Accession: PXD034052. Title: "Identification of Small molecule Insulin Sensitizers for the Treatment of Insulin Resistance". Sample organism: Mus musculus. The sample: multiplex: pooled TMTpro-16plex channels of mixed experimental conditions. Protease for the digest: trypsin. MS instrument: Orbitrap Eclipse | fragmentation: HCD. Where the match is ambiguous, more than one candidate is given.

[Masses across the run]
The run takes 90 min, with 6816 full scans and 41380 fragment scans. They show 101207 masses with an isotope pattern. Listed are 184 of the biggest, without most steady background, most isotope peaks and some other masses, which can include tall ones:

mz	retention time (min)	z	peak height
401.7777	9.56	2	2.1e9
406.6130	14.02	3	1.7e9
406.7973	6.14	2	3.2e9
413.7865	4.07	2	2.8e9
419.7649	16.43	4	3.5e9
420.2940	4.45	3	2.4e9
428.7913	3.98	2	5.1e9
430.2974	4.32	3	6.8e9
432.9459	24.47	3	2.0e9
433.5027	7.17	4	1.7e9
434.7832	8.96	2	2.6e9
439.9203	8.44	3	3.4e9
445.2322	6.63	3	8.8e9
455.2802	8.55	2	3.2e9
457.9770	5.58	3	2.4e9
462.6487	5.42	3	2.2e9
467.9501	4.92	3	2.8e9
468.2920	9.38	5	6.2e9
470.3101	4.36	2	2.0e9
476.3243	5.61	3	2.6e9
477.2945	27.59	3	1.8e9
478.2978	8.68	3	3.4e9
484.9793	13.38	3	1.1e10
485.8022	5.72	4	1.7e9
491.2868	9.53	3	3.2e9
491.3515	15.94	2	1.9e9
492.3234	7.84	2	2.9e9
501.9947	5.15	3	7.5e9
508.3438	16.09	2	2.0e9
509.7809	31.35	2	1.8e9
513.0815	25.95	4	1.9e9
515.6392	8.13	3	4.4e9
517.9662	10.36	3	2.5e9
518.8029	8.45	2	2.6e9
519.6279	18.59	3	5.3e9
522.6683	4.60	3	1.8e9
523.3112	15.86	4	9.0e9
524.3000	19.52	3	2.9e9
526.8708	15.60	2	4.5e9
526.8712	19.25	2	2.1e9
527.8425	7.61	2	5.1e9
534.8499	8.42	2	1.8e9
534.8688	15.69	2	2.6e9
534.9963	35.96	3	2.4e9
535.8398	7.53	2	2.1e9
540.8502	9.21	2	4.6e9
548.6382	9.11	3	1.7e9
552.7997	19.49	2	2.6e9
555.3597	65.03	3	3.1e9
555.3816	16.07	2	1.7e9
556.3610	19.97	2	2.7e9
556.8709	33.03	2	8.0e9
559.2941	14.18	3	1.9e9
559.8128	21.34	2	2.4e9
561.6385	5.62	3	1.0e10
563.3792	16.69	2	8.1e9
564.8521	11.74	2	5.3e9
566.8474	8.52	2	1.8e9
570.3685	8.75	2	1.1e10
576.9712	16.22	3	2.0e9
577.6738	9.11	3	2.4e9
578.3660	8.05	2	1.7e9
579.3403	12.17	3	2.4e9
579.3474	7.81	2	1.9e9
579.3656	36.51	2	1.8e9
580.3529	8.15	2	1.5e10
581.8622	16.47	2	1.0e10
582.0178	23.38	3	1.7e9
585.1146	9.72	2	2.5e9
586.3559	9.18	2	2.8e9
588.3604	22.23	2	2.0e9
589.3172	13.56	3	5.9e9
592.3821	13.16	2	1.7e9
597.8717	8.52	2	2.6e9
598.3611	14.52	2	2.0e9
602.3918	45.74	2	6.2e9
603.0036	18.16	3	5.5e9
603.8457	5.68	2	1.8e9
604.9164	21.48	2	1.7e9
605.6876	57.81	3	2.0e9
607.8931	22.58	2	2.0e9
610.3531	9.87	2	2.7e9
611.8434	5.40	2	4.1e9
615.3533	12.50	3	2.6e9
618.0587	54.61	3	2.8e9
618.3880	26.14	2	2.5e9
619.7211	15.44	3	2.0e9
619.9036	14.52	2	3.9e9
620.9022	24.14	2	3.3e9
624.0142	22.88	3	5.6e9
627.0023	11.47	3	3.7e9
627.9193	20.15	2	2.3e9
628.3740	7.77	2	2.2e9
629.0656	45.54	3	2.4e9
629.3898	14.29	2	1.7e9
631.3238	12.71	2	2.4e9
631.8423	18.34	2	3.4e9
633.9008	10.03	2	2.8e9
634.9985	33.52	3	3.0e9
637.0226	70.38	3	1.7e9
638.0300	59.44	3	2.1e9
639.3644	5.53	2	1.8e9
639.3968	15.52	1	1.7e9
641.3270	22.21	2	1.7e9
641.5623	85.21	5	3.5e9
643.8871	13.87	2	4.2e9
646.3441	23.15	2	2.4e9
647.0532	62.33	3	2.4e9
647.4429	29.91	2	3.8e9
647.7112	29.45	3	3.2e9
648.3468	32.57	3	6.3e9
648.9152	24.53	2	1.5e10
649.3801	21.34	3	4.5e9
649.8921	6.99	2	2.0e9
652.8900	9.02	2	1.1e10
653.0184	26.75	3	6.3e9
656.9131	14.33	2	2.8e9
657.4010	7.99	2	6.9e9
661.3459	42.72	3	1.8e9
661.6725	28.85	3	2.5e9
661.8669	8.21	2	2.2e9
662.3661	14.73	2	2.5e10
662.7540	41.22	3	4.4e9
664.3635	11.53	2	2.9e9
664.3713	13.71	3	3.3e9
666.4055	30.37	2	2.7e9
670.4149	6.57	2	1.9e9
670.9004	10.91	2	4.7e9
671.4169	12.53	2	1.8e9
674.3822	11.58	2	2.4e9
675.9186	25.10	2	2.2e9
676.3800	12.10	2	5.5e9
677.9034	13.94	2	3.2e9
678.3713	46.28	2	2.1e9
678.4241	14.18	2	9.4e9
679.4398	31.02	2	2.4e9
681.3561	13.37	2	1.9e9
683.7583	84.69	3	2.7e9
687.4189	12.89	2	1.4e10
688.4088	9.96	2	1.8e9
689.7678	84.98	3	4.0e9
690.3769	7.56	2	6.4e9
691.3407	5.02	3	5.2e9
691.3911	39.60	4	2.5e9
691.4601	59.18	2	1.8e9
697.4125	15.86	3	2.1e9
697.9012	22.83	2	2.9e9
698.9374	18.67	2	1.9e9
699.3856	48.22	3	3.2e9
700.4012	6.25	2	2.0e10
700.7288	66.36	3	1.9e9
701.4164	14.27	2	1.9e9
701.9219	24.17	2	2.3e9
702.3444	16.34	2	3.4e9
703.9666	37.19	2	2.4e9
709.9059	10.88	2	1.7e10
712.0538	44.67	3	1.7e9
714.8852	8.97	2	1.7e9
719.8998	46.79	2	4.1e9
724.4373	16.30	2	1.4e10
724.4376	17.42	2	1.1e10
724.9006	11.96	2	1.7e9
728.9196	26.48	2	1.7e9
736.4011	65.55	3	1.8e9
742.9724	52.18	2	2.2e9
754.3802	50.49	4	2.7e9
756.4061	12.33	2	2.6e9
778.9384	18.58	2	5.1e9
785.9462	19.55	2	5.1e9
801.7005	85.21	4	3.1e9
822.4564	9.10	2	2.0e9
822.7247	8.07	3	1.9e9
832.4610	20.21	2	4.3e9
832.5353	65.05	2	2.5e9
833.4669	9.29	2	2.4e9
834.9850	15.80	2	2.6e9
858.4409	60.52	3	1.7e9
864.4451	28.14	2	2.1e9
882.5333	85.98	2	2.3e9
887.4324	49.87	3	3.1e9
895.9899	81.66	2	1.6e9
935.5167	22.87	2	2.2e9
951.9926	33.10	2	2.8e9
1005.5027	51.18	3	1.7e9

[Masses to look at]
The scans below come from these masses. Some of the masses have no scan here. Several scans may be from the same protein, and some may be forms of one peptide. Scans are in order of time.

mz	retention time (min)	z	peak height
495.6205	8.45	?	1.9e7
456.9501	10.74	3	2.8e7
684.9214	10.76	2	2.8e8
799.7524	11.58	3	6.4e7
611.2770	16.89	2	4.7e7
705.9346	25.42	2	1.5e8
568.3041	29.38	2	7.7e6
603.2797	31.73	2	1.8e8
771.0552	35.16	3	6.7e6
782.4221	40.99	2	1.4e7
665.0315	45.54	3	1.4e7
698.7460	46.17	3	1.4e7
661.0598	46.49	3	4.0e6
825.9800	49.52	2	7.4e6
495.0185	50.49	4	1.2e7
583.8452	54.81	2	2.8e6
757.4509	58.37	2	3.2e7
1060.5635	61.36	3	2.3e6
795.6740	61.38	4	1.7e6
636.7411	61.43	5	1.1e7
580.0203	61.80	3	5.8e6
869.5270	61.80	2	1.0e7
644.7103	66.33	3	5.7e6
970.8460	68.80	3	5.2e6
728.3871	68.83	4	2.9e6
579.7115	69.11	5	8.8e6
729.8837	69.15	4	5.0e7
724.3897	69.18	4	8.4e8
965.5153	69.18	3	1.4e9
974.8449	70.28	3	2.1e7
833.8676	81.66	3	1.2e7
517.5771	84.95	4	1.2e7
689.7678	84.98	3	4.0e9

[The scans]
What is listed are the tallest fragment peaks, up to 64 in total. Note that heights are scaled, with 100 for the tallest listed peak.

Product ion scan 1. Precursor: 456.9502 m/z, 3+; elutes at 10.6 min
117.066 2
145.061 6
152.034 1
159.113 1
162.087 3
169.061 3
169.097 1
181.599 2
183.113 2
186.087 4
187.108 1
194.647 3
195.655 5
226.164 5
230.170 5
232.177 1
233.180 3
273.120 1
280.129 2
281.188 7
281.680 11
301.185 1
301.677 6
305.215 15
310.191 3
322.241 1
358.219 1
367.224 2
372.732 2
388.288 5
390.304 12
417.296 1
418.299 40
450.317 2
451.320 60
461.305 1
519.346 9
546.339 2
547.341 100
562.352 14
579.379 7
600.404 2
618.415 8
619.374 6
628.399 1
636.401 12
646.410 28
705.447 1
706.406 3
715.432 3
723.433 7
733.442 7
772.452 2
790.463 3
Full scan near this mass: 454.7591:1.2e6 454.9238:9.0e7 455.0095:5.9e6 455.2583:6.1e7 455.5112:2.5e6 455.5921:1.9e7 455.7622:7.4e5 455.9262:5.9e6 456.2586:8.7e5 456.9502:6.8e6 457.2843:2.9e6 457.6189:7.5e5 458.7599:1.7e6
Top candidate: (tmtpro)-IEVSGQK(tmtpro)
Match probability: 0.99
Source protein: Ras-related protein Rab-14 (Rab14, Q91V41)
Peak identities:
ion	m/z
int. SG-28	117.066
int. SG	145.061
int. VS-28	159.113
int. VS-18	169.097
int. GQ	186.087
int. VS	187.108
y_1(2+)	226.164
int. SGQ	273.120
y_2-17(2+)	281.680
whole tag	305.215
y_3-17(2+)	310.191
a_1	390.304
b_1	418.299
y_1	451.320
a_2	519.346
b_2	547.341
y_2-17	562.352
y_2	579.379
a_3	618.415
y_3-17	619.374
b_3-18	628.399
y_3	636.401
b_3	646.410
a_4	705.447
y_4-17	706.406
b_4-18	715.432
y_4	723.433
b_4	733.442
b_5-18	772.452
b_5	790.463

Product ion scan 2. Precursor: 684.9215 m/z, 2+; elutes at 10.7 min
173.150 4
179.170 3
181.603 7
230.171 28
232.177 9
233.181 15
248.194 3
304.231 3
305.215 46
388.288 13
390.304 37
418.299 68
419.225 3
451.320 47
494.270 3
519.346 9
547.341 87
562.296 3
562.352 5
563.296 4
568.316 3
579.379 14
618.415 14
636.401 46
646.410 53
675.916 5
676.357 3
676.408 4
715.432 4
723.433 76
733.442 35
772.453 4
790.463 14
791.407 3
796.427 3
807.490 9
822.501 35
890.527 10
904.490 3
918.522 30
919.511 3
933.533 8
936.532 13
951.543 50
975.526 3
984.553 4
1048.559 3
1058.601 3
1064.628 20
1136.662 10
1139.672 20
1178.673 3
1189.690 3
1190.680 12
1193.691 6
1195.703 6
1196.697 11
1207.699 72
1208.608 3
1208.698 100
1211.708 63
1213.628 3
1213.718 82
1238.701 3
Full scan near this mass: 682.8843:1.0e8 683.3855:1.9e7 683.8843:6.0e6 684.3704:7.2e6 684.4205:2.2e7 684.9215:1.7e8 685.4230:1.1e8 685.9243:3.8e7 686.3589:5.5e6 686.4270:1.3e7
Same neutral mass as scan 1, in a different charge state and at about the same time. Recurring here: scan 1's b_2, b_3, b_4, b_5, y_1, y_2, y_3 and y_4.
Top candidate: (tmtpro)-IEVSGQK(tmtpro)
Match probability: 0.99
Source protein: Ras-related protein Rab-14 (Rab14, Q91V41)
Peak identities:
ion	m/z
whole tag	305.215
a_1	390.304
b_1	418.299
y_1	451.320
a_2	519.346
b_2	547.341
y_2-17	562.352
y_2	579.379
a_3	618.415
y_3	636.401
b_3	646.410
parent-18(2+)	675.916
parent-17(2+)	676.408
b_4-18	715.432
y_4	723.433
b_4	733.442
b_5-18	772.453
b_5	790.463
y_5	822.501
a_6	890.527
b_6	918.522
y_6-18	933.533
y_6	951.543

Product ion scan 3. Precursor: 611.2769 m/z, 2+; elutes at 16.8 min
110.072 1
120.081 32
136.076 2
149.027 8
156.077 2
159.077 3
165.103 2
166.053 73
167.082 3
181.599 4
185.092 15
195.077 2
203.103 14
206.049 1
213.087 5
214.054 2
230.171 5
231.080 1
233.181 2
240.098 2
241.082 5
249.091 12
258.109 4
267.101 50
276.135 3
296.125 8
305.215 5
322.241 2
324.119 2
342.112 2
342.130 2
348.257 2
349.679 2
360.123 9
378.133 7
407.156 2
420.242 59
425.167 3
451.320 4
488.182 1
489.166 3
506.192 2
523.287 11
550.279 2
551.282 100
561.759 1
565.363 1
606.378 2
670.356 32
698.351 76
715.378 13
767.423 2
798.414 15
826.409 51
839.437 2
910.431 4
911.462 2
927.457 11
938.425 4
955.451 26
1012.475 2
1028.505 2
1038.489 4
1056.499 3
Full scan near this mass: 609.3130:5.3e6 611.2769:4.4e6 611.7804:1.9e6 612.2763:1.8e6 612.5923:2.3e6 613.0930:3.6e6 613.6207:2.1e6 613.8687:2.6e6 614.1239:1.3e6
Top candidate: (tmtpro)-DMFQETM(ox)
Match probability: 0.99
Source protein: Myosin-9 (Myh9, Q8VDD5)
Peak identities:
ion	m/z
imm. F	120.081
y_1	166.053
y_2-64	203.103
int. QE-18	240.098
y_2-18	249.091
int. QE	258.109
y_2	267.101
int. FQ	276.135
whole tag	305.215
y_3-18	378.133
b_1	420.242
y_4-18	506.192
a_2	523.287
b_2	551.282
a_3	670.356
b_3	698.351
a_4	798.414
b_4	826.409
a_5	927.457
b_5-17	938.425
b_5	955.451
a_6	1028.505
b_6-18	1038.489
b_6	1056.499

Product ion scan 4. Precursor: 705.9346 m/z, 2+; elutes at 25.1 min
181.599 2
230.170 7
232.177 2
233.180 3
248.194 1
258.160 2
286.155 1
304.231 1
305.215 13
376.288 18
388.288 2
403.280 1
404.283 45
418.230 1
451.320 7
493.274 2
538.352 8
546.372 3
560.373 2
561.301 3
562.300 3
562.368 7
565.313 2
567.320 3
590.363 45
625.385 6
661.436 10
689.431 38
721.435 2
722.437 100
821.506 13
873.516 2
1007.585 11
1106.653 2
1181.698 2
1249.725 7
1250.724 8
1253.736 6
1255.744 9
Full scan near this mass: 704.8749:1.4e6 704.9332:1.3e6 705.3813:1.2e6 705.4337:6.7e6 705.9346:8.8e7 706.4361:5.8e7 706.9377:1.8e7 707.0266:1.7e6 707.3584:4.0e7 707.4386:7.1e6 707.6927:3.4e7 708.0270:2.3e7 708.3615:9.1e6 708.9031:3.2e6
Top candidate: (tmtpro)-VWVPSSK(tmtpro)
Match probability: 0.99
Source protein: Myosin-9 (Myh9, Q8VDD5)
Peak identities:
ion	m/z
int. WV-28	258.160
int. WV	286.155
whole tag	305.215
a_1	376.288
b_1	404.283
y_1	451.320
y_2	538.352
a_2	562.368
b_2	590.363
y_3	625.385
a_3	661.436
b_3	689.431
y_4	722.437
y_5	821.506
b_5	873.516
y_6	1007.585

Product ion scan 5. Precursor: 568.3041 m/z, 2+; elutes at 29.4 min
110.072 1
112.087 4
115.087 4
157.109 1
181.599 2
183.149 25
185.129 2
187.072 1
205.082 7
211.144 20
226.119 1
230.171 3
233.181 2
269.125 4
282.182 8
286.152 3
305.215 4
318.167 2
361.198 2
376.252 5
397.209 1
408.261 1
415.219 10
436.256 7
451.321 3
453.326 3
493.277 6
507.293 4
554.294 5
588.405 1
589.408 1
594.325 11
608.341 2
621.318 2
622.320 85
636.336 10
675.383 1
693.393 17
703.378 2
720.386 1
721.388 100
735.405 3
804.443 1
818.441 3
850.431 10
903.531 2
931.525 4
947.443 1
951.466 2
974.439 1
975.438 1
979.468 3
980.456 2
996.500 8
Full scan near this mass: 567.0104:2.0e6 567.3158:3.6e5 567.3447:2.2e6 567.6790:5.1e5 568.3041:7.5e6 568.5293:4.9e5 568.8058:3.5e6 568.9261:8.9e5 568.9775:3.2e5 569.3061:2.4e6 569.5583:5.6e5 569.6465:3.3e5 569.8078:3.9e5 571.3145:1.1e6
Top candidate: (tmtpro)-MGEVPLAD
Match probability: 0.99
Source protein: Acetyl-CoA acetyltransferase, cytosolic (Acat2, Q8CAY6)
Peak identities:
ion	m/z
int. PL-28	183.149
int. LA	185.129
y_2-18	187.072
y_2	205.082
int. PL	211.144
int. PLA	282.182
whole tag	305.215
y_3	318.167
y_4-18	397.209
a_1	408.261
y_4	415.219
b_1	436.256
b_2	493.277
a_3	594.325
b_3	622.320
a_4	693.393
b_4-18	703.378
b_4	721.388
b_5	818.441
a_6	903.531
b_6	931.525

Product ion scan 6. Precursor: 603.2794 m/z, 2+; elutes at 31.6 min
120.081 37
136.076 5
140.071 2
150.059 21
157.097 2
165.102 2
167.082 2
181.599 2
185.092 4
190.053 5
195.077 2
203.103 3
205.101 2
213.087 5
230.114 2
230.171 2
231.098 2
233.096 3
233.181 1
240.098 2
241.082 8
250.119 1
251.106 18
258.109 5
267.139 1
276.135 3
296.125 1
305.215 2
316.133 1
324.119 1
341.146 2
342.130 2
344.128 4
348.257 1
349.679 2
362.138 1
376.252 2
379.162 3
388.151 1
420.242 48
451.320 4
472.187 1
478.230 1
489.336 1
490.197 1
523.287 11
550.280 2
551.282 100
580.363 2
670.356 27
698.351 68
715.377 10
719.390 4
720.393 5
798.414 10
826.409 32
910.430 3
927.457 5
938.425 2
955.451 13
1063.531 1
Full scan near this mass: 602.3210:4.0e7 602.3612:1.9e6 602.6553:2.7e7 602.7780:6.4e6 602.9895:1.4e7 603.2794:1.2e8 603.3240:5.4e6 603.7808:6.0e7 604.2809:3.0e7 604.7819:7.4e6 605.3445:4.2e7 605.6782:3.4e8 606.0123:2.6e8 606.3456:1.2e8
Compared with scan 3, the neutral mass is about 15.99 Da lighter. Shared peaks include that scan's b_1, b_2, b_3, b_4 and b_5. Moved by the same mass: that scan's y_1 to 150.059, y_2 to 251.106.
Top candidate: (tmtpro)-DMFQETM
Match probability: 0.99
Source protein: Myosin-9 (Myh9, Q8VDD5)
Peak identities:
ion	m/z
imm. F	120.081
y_1	150.059
int. ET-28	203.103
int. ET-18	213.087
int. QE-28	230.114
int. ET	231.098
y_2-18	233.096
int. QE-18	240.098
y_2	251.106
int. QE	258.109
int. FQ	276.135
whole tag	305.215
y_3-18	362.138
b_1	420.242
y_4-18	490.197
a_2	523.287
b_2	551.282
a_3	670.356
b_3	698.351
a_4	798.414
b_4	826.409
a_5	927.457
b_5-17	938.425
b_5	955.451

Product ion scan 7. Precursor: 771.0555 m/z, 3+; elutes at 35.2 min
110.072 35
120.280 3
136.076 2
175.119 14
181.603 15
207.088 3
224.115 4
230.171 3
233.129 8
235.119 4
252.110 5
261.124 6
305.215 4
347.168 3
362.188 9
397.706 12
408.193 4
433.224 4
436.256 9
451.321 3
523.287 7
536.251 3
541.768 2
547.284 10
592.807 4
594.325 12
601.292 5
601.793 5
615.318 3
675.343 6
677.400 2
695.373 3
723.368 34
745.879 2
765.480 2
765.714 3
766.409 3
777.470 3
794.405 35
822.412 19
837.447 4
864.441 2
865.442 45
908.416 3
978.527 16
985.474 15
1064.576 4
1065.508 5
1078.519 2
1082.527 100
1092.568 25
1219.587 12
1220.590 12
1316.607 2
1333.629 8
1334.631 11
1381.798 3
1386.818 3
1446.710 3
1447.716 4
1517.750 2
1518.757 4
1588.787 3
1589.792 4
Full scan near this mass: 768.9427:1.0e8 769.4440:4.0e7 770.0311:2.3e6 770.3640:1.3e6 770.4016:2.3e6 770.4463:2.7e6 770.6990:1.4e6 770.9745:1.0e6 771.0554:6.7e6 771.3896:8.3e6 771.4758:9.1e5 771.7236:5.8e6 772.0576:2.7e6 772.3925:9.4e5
Top candidate: (tmtpro)-MSAEAALNHPYFQSLGDR
Match probability: 0.99
Source protein: Cyclin-dependent kinase 18 (Cdk18, Q04899)
Peak identities:
ion	m/z
imm. H	110.072
imm. Y	136.076
y_1	175.119
int. NH-28	224.115
int. PY-28	233.129
int. HP	235.119
int. NH	252.110
int. PY	261.124
whole tag	305.215
y_3	347.168
int. PYF	408.193
b_1	436.256
b_2	523.287
int. PYFQ	536.251
y_9(2+)	541.768
y_5	547.284
b_3	594.325
y_10-18(2+)	601.292
y_10-18(2+) isotope	601.793
b_9(2+)	615.318
y_6	675.343
a_4	695.373
b_4	723.368
a_5	766.409
b_5	794.405
y_7	822.412
a_6	837.447
b_6	865.442
b_7	978.527
y_8	985.474
a_8	1064.576
y_9-17	1065.508
y_9	1082.527
b_8	1092.568
y_10	1219.587
y_10 isotope	1220.590
y_11-17	1316.607
y_11	1333.629
y_11 isotope	1334.631
y_12	1446.710
y_12 isotope	1447.716
y_13	1517.750
y_13 isotope	1518.757
y_14	1588.787
y_14 isotope	1589.792

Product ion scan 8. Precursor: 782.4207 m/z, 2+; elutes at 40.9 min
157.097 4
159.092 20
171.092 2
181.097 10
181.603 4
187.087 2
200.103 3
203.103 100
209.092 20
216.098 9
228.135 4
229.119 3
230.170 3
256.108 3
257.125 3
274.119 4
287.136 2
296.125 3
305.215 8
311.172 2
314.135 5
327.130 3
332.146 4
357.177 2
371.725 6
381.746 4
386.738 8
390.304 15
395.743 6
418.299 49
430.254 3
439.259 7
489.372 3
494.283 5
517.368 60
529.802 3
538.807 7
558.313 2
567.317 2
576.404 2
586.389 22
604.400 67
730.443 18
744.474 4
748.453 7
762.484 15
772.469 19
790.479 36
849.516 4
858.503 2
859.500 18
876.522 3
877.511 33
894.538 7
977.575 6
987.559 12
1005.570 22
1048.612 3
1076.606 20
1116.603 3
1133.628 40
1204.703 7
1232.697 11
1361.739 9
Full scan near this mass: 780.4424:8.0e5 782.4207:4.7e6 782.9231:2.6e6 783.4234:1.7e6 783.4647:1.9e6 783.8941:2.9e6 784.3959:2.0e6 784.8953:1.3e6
Top candidate: (tmtpro)-IVSWSQAGVEPS
Match probability: 0.99
Source protein: Acetyl-CoA acetyltransferase, cytosolic (Acat2, Q8CAY6)
Peak identities:
ion	m/z
int. GV	157.097
imm. W	159.092
int. QA	200.103
y_2	203.103
int. SQ	216.098
int. AGV	228.135
int. VE	229.119
int. SW-18	256.108
int. QAG	257.125
int. SW	274.119
int. SQA	287.136
whole tag	305.215
y_3-18	314.135
y_3	332.146
int. AGVE	357.177
a_1	390.304
b_1	418.299
a_2	489.372
b_2	517.368
a_3	576.404
b_3-18	586.389
b_3	604.400
a_4	762.484
b_4-18	772.469
b_4	790.479
a_5	849.516
b_5-18	859.500
b_5	877.511
a_6	977.575
b_6-18	987.559
b_6	1005.570
a_7	1048.612
b_7	1076.606
b_8-17	1116.603
b_8	1133.628
a_9	1204.703
b_9	1232.697
b_10	1361.739

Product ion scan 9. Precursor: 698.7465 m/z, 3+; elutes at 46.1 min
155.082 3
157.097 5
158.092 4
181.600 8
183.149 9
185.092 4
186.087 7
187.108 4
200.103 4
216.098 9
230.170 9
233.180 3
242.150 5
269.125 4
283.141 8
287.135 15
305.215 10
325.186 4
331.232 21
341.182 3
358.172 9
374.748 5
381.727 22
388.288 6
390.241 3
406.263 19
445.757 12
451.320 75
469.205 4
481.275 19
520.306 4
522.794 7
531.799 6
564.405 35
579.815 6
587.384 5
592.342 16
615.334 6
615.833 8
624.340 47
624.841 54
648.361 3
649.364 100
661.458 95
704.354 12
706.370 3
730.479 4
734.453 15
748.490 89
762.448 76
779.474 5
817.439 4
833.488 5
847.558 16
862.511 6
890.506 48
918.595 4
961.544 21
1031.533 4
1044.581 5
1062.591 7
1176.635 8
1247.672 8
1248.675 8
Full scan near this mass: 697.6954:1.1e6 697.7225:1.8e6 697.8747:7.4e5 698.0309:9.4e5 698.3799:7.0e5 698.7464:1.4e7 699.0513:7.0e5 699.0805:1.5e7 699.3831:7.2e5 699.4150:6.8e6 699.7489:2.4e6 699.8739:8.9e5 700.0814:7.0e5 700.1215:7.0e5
Top candidate: (tmtpro)-TWGLQATNAVSPLK(tmtpro)
Match probability: 0.99
Source protein: Ubiquinone biosynthesis monooxygenase COQ6, mitochondrial (Coq6, Q8R1S0)
Peak identities:
ion	m/z
int. SP-28	157.097
int. NA-28	158.092
int. SP	185.092
int. NA	186.087
int. VS	187.108
int. QA	200.103
int. TN	216.098
int. LQ	242.150
int. ATN-18	269.125
int. ATN	287.135
whole tag	305.215
y_3(2+)	331.232
int. ATNA	358.172
y_4(2+)	374.748
b_1	406.263
y_1	451.320
y_2	564.405
b_2	592.342
b_3	649.364
y_3	661.458
y_4-18	730.479
a_4	734.453
y_4	748.490
b_4	762.448
y_5	847.558
a_5	862.511
b_5	890.506
y_6	918.595
b_6	961.544
b_7-18	1044.581
b_7	1062.591
b_8	1176.635
b_9	1247.672
b_9 isotope	1248.675

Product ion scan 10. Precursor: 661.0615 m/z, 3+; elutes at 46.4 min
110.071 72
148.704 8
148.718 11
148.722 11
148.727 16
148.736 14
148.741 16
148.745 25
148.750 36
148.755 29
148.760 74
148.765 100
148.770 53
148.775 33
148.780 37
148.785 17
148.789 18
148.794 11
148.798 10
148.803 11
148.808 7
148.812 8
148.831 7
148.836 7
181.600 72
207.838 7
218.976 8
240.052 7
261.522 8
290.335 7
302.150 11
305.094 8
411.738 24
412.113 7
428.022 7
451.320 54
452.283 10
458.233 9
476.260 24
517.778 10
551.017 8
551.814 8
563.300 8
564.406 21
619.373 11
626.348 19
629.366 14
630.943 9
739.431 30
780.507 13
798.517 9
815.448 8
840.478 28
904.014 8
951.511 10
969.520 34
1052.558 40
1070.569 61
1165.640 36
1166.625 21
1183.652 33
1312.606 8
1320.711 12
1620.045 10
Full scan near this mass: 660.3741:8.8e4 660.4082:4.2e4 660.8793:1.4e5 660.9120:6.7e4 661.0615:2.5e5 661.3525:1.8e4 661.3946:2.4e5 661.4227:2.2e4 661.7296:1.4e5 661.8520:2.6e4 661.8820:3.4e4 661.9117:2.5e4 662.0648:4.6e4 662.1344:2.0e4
Top candidate: (tmtpro)-FSSLTETLHPLK(tmtpro)
Match probability: 0.99
Source protein: LysM and putative peptidoglycan-binding domain-containing protein 3 (Lysmd3, Q99LE3)
Peak identities:
ion	m/z
imm. H	110.071
y_1	451.320
b_1	452.283
y_2	564.406
b_3	626.348
b_4	739.431
y_4-18	780.507
y_4	798.517
b_5	840.478
b_6-18	951.511
b_6	969.520
b_7-18	1052.558
b_7	1070.569
b_8-18	1165.640
b_8	1183.652
b_9	1320.711

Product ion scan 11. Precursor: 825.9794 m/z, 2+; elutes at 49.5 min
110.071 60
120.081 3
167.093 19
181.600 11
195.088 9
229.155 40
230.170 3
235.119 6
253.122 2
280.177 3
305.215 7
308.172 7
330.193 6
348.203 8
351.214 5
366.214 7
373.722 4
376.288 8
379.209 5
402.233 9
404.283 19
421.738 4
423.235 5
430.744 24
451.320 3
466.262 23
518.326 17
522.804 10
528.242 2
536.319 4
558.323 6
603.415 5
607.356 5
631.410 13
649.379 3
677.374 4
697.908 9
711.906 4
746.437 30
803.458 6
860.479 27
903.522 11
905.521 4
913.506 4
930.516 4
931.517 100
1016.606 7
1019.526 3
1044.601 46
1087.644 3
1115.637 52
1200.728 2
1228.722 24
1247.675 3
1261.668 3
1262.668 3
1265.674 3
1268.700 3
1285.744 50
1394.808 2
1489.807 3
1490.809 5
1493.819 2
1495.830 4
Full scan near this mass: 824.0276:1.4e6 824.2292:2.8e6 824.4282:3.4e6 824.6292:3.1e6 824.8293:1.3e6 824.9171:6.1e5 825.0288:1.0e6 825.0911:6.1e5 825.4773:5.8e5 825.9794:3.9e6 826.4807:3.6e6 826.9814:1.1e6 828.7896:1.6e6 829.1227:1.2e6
Top candidate: (tmtpro)-VNIDGGAIALGHPL
Match probability: 0.99
Source protein: Acetyl-CoA acetyltransferase, cytosolic (Acat2, Q8CAY6)
Peak identities:
ion	m/z
imm. H	110.071
int. GH-28	167.093
int. GH	195.088
y_2	229.155
int. HP	235.119
whole tag	305.215
int. LGH	308.172
y_3-18	348.203
y_3	366.214
a_1	376.288
int. ALGH	379.209
b_1	404.283
y_4	423.235
b_2	518.326
y_5	536.319
a_3	603.415
y_6	607.356
b_3	631.410
b_12(2+)	711.906
b_4	746.437
b_5	803.458
b_6	860.479
a_7	903.522
y_10	905.521
b_7-18	913.506
b_7	931.517
a_8	1016.606
b_8	1044.601
a_9	1087.644
b_9	1115.637
a_10	1200.728
b_10	1228.722
y_13	1247.675
b_11	1285.744

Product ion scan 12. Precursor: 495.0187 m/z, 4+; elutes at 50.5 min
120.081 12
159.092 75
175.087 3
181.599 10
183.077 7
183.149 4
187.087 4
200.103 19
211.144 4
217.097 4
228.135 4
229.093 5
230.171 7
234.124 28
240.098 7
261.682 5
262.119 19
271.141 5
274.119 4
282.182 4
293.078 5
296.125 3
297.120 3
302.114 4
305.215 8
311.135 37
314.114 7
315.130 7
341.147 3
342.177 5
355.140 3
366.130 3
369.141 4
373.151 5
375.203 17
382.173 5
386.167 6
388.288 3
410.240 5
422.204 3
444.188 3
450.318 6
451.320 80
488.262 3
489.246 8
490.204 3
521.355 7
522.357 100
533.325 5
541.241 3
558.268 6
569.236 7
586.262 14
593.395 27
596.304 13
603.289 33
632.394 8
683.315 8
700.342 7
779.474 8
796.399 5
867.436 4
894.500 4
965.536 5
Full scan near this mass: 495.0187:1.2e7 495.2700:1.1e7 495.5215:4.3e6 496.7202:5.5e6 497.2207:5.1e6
Top candidate: NFINNPLAQADWAAK(tmtpro)
Match probability: 0.99
Source protein: Myosin-9 (Myh9, Q8VDD5)
Peak identities:
ion	m/z
imm. F	120.081
imm. W	159.092
int. PL-28	183.149
int. AQ	200.103
int. PL	211.144
int. IN	228.135
int. NN	229.093
a_2	234.124
y_2(2+)	261.682
b_2	262.119
int. AQA	271.141
int. DW-28	274.119
int. PLA	282.182
int. DW	302.114
whole tag	305.215
int. QAD	315.130
int. INN	342.177
int. ADW	373.151
b_3	375.203
int. AQAD	386.167
int. PLAQ	410.240
int. ADWA	444.188
y_1	451.320
b_4	489.246
y_2	522.357
b_5-17	586.262
y_3	593.395
int. PLAQAD	596.304
b_5	603.289
b_6-17	683.315
b_6	700.342
y_4	779.474
b_7-17	796.399
b_8-17	867.436
y_5	894.500
y_6	965.536

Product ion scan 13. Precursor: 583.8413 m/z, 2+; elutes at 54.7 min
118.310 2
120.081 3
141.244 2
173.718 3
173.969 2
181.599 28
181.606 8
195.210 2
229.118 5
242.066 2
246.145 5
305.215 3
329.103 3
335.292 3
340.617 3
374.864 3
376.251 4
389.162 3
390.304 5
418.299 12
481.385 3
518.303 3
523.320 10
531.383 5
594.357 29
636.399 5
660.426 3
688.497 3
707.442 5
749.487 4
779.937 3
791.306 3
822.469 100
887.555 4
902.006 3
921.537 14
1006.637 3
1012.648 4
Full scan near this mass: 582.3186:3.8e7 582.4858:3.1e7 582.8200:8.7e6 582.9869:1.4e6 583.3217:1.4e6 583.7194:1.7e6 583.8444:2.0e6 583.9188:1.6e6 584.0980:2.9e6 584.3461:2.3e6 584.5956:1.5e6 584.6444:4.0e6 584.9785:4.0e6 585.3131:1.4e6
Top candidate: (tmtpro)-AFALDVIN
Match probability: 0.99
Source protein: Inorganic pyrophosphatase 2, mitochondrial (Ppa2, Q91VM9)
Peak identities:
ion	m/z
imm. F	120.081
y_2-17	229.118
y_2	246.145
whole tag	305.215
b_1	376.251
b_2	523.320
b_3	594.357
b_4	707.442
b_5	822.469
b_6	921.537

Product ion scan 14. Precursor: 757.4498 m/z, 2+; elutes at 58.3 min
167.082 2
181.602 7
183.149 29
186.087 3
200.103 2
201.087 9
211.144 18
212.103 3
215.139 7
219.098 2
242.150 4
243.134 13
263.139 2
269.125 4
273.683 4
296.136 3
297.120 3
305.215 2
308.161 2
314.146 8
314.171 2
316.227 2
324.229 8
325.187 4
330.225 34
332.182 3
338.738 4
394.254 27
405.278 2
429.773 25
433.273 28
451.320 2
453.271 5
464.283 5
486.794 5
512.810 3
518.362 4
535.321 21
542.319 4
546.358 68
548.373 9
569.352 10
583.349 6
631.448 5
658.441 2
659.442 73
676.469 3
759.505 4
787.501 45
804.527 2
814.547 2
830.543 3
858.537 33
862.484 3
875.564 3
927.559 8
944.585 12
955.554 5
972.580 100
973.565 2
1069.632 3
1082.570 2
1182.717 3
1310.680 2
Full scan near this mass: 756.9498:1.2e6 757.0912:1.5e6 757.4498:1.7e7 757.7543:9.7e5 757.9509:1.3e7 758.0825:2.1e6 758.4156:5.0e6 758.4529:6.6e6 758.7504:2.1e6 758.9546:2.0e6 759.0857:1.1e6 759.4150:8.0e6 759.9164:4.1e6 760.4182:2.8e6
Top candidate: (tmtpro)-QLLQANPILEA
Match probability: 0.90
Also possible: (tmtpro)-QIIQANPLLEA [0.05]
Mass alone cannot separate the I and L versions.
Source protein: Myosin-9 (Myh9, Q8VDD5) (or a close relative)
Peak identities for the leading candidate:
ion	m/z
int. PI-28	183.149
int. AN	186.087
int. QA	200.103
y_2-18	201.087
int. PI	211.144
int. NP	212.103
int. LE-28	215.139
y_2	219.098
int. LQ	242.150
int. LE	243.134
whole tag	305.215
int. QAN	314.146
y_3-18	314.171
int. PIL	324.229
int. NPI	325.187
y_3	332.182
a_1	405.278
b_1	433.273
int. PILE	453.271
a_2	518.362
y_5	542.319
b_2	546.358
a_3	631.448
b_3	659.442
a_4	759.505
b_4	787.501
a_5	830.543
b_5	858.537
a_6	944.585
b_6-17	955.554
b_6	972.580
b_7	1069.632
b_8	1182.717

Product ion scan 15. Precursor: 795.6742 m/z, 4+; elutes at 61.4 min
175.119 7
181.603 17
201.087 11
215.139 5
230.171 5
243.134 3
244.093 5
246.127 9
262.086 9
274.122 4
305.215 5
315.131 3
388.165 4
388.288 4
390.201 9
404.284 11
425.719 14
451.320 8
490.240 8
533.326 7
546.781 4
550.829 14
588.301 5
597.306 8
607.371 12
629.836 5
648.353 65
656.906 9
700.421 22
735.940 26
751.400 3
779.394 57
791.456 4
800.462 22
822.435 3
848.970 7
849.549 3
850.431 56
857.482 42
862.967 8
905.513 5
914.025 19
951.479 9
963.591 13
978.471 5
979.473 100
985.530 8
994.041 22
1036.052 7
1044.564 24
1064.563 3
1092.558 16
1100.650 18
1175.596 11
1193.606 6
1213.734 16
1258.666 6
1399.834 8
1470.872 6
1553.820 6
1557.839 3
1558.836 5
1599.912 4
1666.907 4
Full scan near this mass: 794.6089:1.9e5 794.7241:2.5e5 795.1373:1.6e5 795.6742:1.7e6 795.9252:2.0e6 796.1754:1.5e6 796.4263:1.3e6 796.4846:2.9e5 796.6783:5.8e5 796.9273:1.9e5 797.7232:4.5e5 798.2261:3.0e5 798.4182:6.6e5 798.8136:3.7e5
Top candidate: (tmtpro)-VEDMAELTC(cam)LNEASVLHNLK(tmtpro)ER
Match probability: 0.99
Source protein: Myosin-9 (Myh9, Q8VDD5)
Peak identities:
ion	m/z
y_1	175.119
int. AE	201.087
int. LT	215.139
int. EL	243.134
int. NE	244.093
int. C(cam)L-28	246.127
int. TC(cam)	262.086
int. C(cam)L	274.122
whole tag	305.215
int. NEA	315.131
int. C(cam)LN	388.165
b_1	404.284
b_2	533.326
y_6(2+)	550.829
y_7(2+)	607.371
b_3	648.353
y_8(2+)	656.906
y_9(2+)	700.421
y_10(2+)	735.940
a_4	751.400
b_4	779.394
y_11-18(2+)	791.456
y_11(2+)	800.462
a_5	822.435
y_12-17(2+)	848.970
y_4	849.549
b_5	850.431
y_12(2+)	857.482
y_13-17(2+)	905.513
y_13(2+)	914.025
a_6	951.479
y_5	963.591
b_6	979.473
y_14-17(2+)	985.530
y_14(2+)	994.041
y_15-17(2+)	1036.052
y_15(2+)	1044.564
a_7	1064.563
b_7	1092.558
y_6	1100.650
b_8-18	1175.596
b_8	1193.606
y_7	1213.734
y_9	1399.834
y_10	1470.872
y_11	1599.912

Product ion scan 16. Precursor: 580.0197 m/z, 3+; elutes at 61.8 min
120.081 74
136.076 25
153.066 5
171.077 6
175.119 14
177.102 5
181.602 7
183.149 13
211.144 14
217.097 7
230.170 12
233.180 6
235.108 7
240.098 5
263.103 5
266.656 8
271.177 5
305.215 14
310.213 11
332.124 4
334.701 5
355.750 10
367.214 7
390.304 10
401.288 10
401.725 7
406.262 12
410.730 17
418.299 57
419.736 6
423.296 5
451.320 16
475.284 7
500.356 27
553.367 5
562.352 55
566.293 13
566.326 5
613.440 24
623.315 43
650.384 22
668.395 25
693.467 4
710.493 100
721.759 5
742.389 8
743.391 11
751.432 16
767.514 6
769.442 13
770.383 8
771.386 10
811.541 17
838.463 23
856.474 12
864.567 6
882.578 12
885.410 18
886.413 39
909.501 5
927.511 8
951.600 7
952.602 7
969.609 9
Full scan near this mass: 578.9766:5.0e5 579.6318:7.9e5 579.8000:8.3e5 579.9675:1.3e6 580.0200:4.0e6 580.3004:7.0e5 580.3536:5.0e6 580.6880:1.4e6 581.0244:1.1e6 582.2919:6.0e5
Top candidate: (tmtpro)-LYSTSATPLVLLR
Match probability: 0.99
Source protein: Ubiquinone biosynthesis monooxygenase COQ6, mitochondrial (Coq6, Q8R1S0)
Peak identities:
ion	m/z
imm. Y	136.076
y_1	175.119
int. PL-28	183.149
int. PL	211.144
y_2-17	271.177
whole tag	305.215
int. PLV	310.213
y_6(2+)	355.750
a_1	390.304
y_3	401.288
b_1	418.299
int. PLVL	423.296
y_4	500.356
a_2	553.367
y_5	613.440
b_3-18	650.384
b_3	668.395
y_6-17	693.467
y_6	710.493
b_4-18	751.432
b_4	769.442
y_7	811.541
b_5-18	838.463
b_5	856.474
y_8-18	864.567
y_8	882.578
b_6-18	909.501
b_6	927.511
y_9-18	951.600
y_9-18 isotope	952.602
y_9	969.609

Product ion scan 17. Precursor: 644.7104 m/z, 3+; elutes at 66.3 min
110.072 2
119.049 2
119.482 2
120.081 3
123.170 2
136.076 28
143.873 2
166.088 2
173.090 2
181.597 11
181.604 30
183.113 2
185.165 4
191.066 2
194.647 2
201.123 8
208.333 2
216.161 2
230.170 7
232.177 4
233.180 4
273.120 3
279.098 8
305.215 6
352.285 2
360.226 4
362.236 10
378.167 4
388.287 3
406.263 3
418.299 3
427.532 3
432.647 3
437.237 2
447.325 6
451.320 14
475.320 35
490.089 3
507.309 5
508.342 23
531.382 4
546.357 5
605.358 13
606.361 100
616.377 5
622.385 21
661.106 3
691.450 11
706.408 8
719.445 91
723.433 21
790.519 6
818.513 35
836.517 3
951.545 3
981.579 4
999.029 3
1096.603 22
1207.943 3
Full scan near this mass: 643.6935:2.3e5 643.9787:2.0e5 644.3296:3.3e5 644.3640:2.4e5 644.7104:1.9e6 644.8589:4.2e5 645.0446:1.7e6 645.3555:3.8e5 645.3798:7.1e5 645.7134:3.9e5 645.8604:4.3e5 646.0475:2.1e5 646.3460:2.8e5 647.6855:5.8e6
Top candidate: (tmtpro)-GIMLVYDITNGK(tmtpro)
Match probability: 0.99
Source protein: Ras-related protein Rab-10 (Rab10, P61027)
Peak identities:
ion	m/z
imm. Y	136.076
int. TNG	273.120
int. YD	279.098
whole tag	305.215
b_1	362.236
int. VYD	378.167
a_2	447.325
y_1	451.320
b_2	475.320
y_2	508.342
y_3-17	605.358
b_3	606.361
y_3	622.385
a_4	691.450
y_4-17	706.408
b_4	719.445
y_4	723.433
a_5	790.519
b_5	818.513
y_5	836.517
y_6	951.545
b_6	981.579
b_7	1096.603

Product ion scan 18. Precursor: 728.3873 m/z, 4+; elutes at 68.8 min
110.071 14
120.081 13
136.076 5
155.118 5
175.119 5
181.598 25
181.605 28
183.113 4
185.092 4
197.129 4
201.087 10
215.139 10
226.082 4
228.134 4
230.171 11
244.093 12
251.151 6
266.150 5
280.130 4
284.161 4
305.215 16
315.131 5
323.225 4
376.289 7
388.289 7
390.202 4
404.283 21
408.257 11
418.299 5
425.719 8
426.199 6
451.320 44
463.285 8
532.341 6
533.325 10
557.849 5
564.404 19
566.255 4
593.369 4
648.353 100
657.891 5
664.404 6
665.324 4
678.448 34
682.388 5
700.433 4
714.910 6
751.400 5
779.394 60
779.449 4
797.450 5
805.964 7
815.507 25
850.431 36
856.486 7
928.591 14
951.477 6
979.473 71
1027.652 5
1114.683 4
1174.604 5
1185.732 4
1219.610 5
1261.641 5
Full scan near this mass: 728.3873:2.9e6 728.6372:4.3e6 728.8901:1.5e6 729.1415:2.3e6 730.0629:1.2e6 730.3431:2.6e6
Relative to scan 15, the neutral mass is about 269.15 Da lighter. Recurring here: that scan's b_1, b_2 and b_3.
Top candidate: (tmtpro)-VEDM(ox)AELTC(cam)LNEASVLHNLK(tmtpro)
Match probability: 0.99
Source protein: Myosin-9 (Myh9, Q8VDD5) (or a close relative)
Peak identities:
ion	m/z
imm. H	110.071
int. LT-18	197.129
int. AE	201.087
int. LT	215.139
int. NE-18	226.082
int. LN	228.134
int. NE	244.093
int. LH	251.151
whole tag	305.215
int. NEA	315.131
a_1	376.289
b_1	404.283
y_4(2+)	408.257
y_1	451.320
b_2	533.325
y_7(2+)	557.849
y_2	564.404
y_8(2+)	593.369
b_3	648.353
y_9(2+)	657.891
y_3	678.448
y_10(2+)	714.910
y_4	815.507
y_5	928.591
y_6	1027.652
y_7	1114.683
y_8	1185.732

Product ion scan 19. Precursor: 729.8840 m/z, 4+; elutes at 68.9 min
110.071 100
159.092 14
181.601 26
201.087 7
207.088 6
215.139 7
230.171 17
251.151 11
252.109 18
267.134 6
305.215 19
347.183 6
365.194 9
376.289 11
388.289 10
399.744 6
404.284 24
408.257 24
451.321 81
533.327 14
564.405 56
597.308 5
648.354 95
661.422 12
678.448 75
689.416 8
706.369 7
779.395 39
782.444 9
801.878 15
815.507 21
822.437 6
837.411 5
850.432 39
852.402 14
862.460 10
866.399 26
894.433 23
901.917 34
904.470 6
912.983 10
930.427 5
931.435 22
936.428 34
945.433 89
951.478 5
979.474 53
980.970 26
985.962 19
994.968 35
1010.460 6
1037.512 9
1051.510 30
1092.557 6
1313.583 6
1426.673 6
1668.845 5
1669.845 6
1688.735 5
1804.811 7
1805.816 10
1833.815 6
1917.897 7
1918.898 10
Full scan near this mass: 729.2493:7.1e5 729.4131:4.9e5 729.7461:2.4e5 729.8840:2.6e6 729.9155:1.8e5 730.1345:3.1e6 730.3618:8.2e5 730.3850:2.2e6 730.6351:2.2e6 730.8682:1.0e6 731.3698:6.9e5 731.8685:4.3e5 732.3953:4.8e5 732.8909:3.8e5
Against scan 18, this peptide measures about 5.99 Da heavier. Shared peaks include that scan's b_1, b_2, b_3, y_1, y_2, y_3, y_4 and y_4(2+).
Top candidate: (tmtpro)-VEDMAELTC(cam)LNEASVLHNLK(tmtpro) and a sodium ion in place of a proton (+21.982 Da), position not fixed by the fragments
Match probability: 0.90
Source protein: Myosin-9 (Myh9, Q8VDD5) (or a close relative)
Peak identities:
ion	m/z
imm. H	110.071
int. AE	201.087
int. LT	215.139
int. LH	251.151
int. HN	252.109
whole tag	305.215
int. LHN	365.194
a_1	376.289
y_4-17(2+)	399.744
b_1	404.284
y_4(2+)	408.257
y_1	451.321
b_2	533.327
y_2	564.405
b_3	648.354
y_3-17	661.422
y_3	678.448
b_4	779.395
y_11(2+)	782.444
y_4	815.507
a_5	822.437
b_5	850.432
y_12(2+)	862.460
y_13-17(2+)	904.470
y_13(2+)	912.983
a_6	951.478
b_6	979.474
b_7	1092.557

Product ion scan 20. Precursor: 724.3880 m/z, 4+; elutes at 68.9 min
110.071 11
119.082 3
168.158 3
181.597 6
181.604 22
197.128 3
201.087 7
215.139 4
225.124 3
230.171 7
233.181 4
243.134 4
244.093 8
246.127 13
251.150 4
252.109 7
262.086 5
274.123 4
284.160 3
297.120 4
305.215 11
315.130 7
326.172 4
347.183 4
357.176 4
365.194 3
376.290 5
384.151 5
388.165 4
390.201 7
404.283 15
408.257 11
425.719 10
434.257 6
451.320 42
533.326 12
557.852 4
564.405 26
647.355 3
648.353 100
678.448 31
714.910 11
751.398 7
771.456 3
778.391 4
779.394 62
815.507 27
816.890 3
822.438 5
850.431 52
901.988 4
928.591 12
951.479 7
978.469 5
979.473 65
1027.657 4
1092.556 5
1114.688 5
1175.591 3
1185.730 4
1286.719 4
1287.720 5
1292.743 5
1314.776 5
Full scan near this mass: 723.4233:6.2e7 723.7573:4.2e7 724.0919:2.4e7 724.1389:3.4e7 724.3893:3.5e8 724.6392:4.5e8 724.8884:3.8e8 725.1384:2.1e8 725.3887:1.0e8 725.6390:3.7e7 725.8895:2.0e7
Against scan 18, this peptide measures about 16.00 Da lighter. Shared peaks include scan 18's y_4, y_4(2+), y_5, y_6, y_7, y_7(2+), y_8 and y_10(2+).
Top candidate: (tmtpro)-VEDMAELTC(cam)LNEASVLHNLK(tmtpro)
Match probability: 0.99
Source protein: Myosin-9 (Myh9, Q8VDD5) (or a close relative)
Peak identities:
ion	m/z
imm. H	110.071
int. LT-18	197.128
int. AE	201.087
int. LT	215.139
int. EL-18	225.124
int. EL	243.134
int. NE	244.093
int. C(cam)L-28	246.127
int. LH	251.150
int. HN	252.109
int. TC(cam)	262.086
int. C(cam)L	274.123
int. NEA-18	297.120
whole tag	305.215
int. NEA	315.130
int. LNE	357.176
int. LHN	365.194
a_1	376.290
int. C(cam)LN	388.165
b_1	404.283
y_4(2+)	408.257
y_1	451.320
b_2	533.326
y_7(2+)	557.852
y_2	564.405
b_3	648.353
y_3	678.448
y_10(2+)	714.910
a_4	751.398
y_11(2+)	771.456
b_4	779.394
y_4	815.507
a_5	822.438
b_5	850.431
y_13(2+)	901.988
y_5	928.591
a_6	951.479
b_6	979.473
y_6	1027.657
b_7	1092.556
y_7	1114.688
b_8-18	1175.591
y_8	1185.730
y_9	1314.776

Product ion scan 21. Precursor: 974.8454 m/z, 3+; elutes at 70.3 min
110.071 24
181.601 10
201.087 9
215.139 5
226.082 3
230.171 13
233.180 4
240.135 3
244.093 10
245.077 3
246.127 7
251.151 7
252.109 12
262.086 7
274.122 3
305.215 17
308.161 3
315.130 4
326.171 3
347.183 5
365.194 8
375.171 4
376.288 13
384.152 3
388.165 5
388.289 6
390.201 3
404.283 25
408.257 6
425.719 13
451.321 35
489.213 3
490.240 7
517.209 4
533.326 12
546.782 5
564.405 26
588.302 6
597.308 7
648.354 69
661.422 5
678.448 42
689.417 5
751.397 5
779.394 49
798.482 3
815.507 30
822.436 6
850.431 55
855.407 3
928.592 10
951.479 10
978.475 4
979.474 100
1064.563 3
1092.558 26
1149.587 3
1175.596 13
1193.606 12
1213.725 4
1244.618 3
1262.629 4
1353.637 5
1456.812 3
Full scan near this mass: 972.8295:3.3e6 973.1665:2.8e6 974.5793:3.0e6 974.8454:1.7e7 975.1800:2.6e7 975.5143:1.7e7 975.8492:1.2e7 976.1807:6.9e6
Relative to scan 20, this peptide measures about 27.99 Da heavier. Recurring here: scan 20's b_6, b_7, y_1, y_2, y_3, y_4, y_4(2+) and y_5. Moved by the same mass: scan 20's y_8 to 1213.725.
Top candidate: (tmtpro)-VEDMAELTC(cam)LNEAS(fo)VLHNLK(tmtpro)
Match probability: 0.85
Source protein: Myosin-9 (Myh9, Q8VDD5) (or a close relative)
Peak identities:
ion	m/z
imm. H	110.071
int. AE	201.087
int. LT	215.139
int. NE-18	226.082
int. NE	244.093
int. ED	245.077
int. C(cam)L-28	246.127
int. LH	251.151
int. HN	252.109
int. TC(cam)	262.086
int. C(cam)L	274.122
whole tag	305.215
int. NEA	315.130
int. LHN	365.194
int. LTC(cam)	375.171
a_1	376.288
int. C(cam)LN	388.165
b_1	404.283
y_4(2+)	408.257
y_1	451.321
int. TC(cam)LN	489.213
int. C(cam)LNE	517.209
b_2	533.326
y_2	564.405
b_3	648.354
y_3-17	661.422
y_3	678.448
a_4	751.397
b_4	779.394
y_4-17	798.482
y_4	815.507
a_5	822.436
b_5	850.431
y_5	928.592
a_6	951.479
b_6	979.474
a_7	1064.563
b_7	1092.558
b_8-18	1175.596
b_8	1193.606
y_8	1213.725
b_9	1353.637
y_10	1456.812

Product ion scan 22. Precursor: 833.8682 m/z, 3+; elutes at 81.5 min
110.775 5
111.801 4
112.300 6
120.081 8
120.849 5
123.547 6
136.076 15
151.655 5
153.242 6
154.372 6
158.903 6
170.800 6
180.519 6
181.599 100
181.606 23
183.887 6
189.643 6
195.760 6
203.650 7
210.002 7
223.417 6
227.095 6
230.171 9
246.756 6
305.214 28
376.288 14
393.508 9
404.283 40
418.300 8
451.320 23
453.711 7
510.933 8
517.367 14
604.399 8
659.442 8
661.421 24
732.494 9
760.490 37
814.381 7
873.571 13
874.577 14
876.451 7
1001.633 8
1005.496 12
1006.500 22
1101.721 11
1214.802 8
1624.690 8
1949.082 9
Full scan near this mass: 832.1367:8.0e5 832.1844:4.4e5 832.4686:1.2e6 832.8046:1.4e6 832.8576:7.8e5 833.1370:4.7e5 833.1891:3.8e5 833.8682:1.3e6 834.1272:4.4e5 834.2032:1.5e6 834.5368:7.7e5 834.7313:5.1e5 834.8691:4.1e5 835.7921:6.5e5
Top candidate: (tmtpro)-VISGVLQLGNIAFK(tmtpro)K(tmtpro)
Match probability: 0.99
Source protein: Myosin-9 (Myh9, Q8VDD5)
Peak identities:
ion	m/z
imm. F	120.081
whole tag	305.214
a_1	376.288
b_1	404.283
y_1	451.320
b_2	517.367
b_3	604.399
b_4	661.421
a_5	732.494
b_5	760.490
b_6	873.571
b_7	1001.633
y_4	1101.721
y_5	1214.802

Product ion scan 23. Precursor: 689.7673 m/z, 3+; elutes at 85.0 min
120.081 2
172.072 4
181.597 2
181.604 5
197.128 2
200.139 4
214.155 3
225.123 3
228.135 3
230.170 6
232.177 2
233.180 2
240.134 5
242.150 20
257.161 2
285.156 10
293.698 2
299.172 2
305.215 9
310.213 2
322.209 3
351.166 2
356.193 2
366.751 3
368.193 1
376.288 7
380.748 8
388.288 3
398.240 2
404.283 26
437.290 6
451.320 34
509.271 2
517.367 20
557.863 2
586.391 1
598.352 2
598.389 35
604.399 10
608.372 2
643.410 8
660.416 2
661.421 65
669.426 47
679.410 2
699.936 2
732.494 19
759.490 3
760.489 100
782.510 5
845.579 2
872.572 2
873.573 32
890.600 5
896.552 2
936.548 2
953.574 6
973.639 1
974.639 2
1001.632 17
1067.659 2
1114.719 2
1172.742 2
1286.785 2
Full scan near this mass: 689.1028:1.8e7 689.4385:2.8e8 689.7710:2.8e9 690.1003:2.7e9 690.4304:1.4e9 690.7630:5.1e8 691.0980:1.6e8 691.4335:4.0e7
Against scan 22, this peptide measures about 432.30 Da lighter. Recurring here: that scan's b_1, b_2, b_3, b_4, b_5, b_6, b_7 and y_1. Shifted by that mass: scan 22's y_4 to 669.426 (y_3 here), y_5 to 782.510 (y_4 here).
Top candidate: (tmtpro)-VISGVLQLGNIAFK(tmtpro)
Match probability: 0.99
Source protein: Myosin-9 (Myh9, Q8VDD5)
Peak identities:
ion	m/z
imm. F	120.081
int. GN	172.072
int. NI-28	200.139
int. LQ-28	214.155
int. NI	228.135
int. LQ	242.150
int. LGN	285.156
int. QLG	299.172
whole tag	305.215
int. GNIA	356.193
a_1	376.288
int. GVLQ	398.240
b_1	404.283
y_1	451.320
b_2	517.367
b_3-18	586.391
y_2	598.389
b_3	604.399
b_4-18	643.410
b_4	661.421
y_3	669.426
a_5	732.494
b_5	760.489
y_4	782.510
a_6	845.579
b_6	873.573
y_5	896.552
y_6-17	936.548
y_6	953.574
a_7	973.639
a_7 isotope	974.639
b_7	1001.632
b_8	1114.719

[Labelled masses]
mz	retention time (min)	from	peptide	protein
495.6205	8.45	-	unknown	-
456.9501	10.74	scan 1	(tmtpro)-IEVSGQK(tmtpro)	Rab14
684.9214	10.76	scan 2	(tmtpro)-IEVSGQK(tmtpro)	Rab14
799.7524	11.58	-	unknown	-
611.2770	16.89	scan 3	(tmtpro)-DMFQETM(ox)	Myh9
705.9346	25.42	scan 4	(tmtpro)-VWVPSSK(tmtpro)	Myh9
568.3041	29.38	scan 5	(tmtpro)-MGEVPLAD	Acat2
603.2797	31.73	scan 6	(tmtpro)-DMFQETM	Myh9
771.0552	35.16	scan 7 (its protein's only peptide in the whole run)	(tmtpro)-MSAEAALNHPYFQSLGDR	Cdk18 (rests on one peptide)
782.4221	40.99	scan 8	(tmtpro)-IVSWSQAGVEPS	Acat2
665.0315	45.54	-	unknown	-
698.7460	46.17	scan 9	(tmtpro)-TWGLQATNAVSPLK(tmtpro)	Coq6
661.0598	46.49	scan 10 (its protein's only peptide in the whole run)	(tmtpro)-FSSLTETLHPLK(tmtpro)	Lysmd3 (rests on one peptide)
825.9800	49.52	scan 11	(tmtpro)-VNIDGGAIALGHPL	Acat2
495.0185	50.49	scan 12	NFINNPLAQADWAAK(tmtpro)	Myh9
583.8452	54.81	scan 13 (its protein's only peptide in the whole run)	(tmtpro)-AFALDVIN	Ppa2 (rests on one peptide)
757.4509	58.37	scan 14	(tmtpro)-QLLQANPILEA	Myh9 (or a close relative)
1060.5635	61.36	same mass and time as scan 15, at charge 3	(tmtpro)-VEDMAELTC(cam)LNEASVLHNLK(tmtpro)ER	Myh9
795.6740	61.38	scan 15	(tmtpro)-VEDMAELTC(cam)LNEASVLHNLK(tmtpro)ER	Myh9
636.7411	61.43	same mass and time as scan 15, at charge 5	(tmtpro)-VEDMAELTC(cam)LNEASVLHNLK(tmtpro)ER	Myh9
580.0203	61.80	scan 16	(tmtpro)-LYSTSATPLVLLR	Coq6
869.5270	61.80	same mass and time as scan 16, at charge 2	(tmtpro)-LYSTSATPLVLLR	Coq6
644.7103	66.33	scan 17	(tmtpro)-GIMLVYDITNGK(tmtpro)	Rab10
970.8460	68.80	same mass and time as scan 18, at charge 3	(tmtpro)-VEDM(ox)AELTC(cam)LNEASVLHNLK(tmtpro)	Myh9 (or a close relative)
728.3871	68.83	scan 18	(tmtpro)-VEDM(ox)AELTC(cam)LNEASVLHNLK(tmtpro)	Myh9 (or a close relative)
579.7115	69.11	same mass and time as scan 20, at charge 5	(tmtpro)-VEDMAELTC(cam)LNEASVLHNLK(tmtpro)	Myh9 (or a close relative)
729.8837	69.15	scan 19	(tmtpro)-VEDMAELTC(cam)LNEASVLHNLK(tmtpro) + a sodium ion in place of a proton (+21.982 Da) (site open)	Myh9 (or a close relative)
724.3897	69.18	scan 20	(tmtpro)-VEDMAELTC(cam)LNEASVLHNLK(tmtpro)	Myh9 (or a close relative)
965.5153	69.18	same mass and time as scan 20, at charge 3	(tmtpro)-VEDMAELTC(cam)LNEASVLHNLK(tmtpro)	Myh9 (or a close relative)
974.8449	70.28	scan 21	(tmtpro)-VEDMAELTC(cam)LNEAS(fo)VLHNLK(tmtpro)	Myh9 (or a close relative)
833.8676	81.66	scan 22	(tmtpro)-VISGVLQLGNIAFK(tmtpro)K(tmtpro)	Myh9
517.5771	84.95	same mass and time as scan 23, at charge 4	(tmtpro)-VISGVLQLGNIAFK(tmtpro)	Myh9
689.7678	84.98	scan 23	(tmtpro)-VISGVLQLGNIAFK(tmtpro)	Myh9

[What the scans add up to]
- Scans 3, 4, 6, 12, 14, 15, 18, 19, 20, 21, 22 and 23: 8 peptides of Myosin-9 (Myh9, Q8VDD5). These scans cover residues 15-29, 32-38, 83-104, 210-220, 317-323 and 342-356 of its 1960 residues. 2 of the peptides could also come from a close relative.
- Scans 5, 8 and 11: 3 peptides of Acetyl-CoA acetyltransferase, cytosolic (Acat2, Q8CAY6). These scans cover residues 137-144, 280-291 and 342-355 of its 397 residues.
- Scans 9 and 16: 2 peptides of Ubiquinone biosynthesis monooxygenase COQ6, mitochondrial (Coq6, Q8R1S0). These scans cover residues 441-467 of its 476 residues.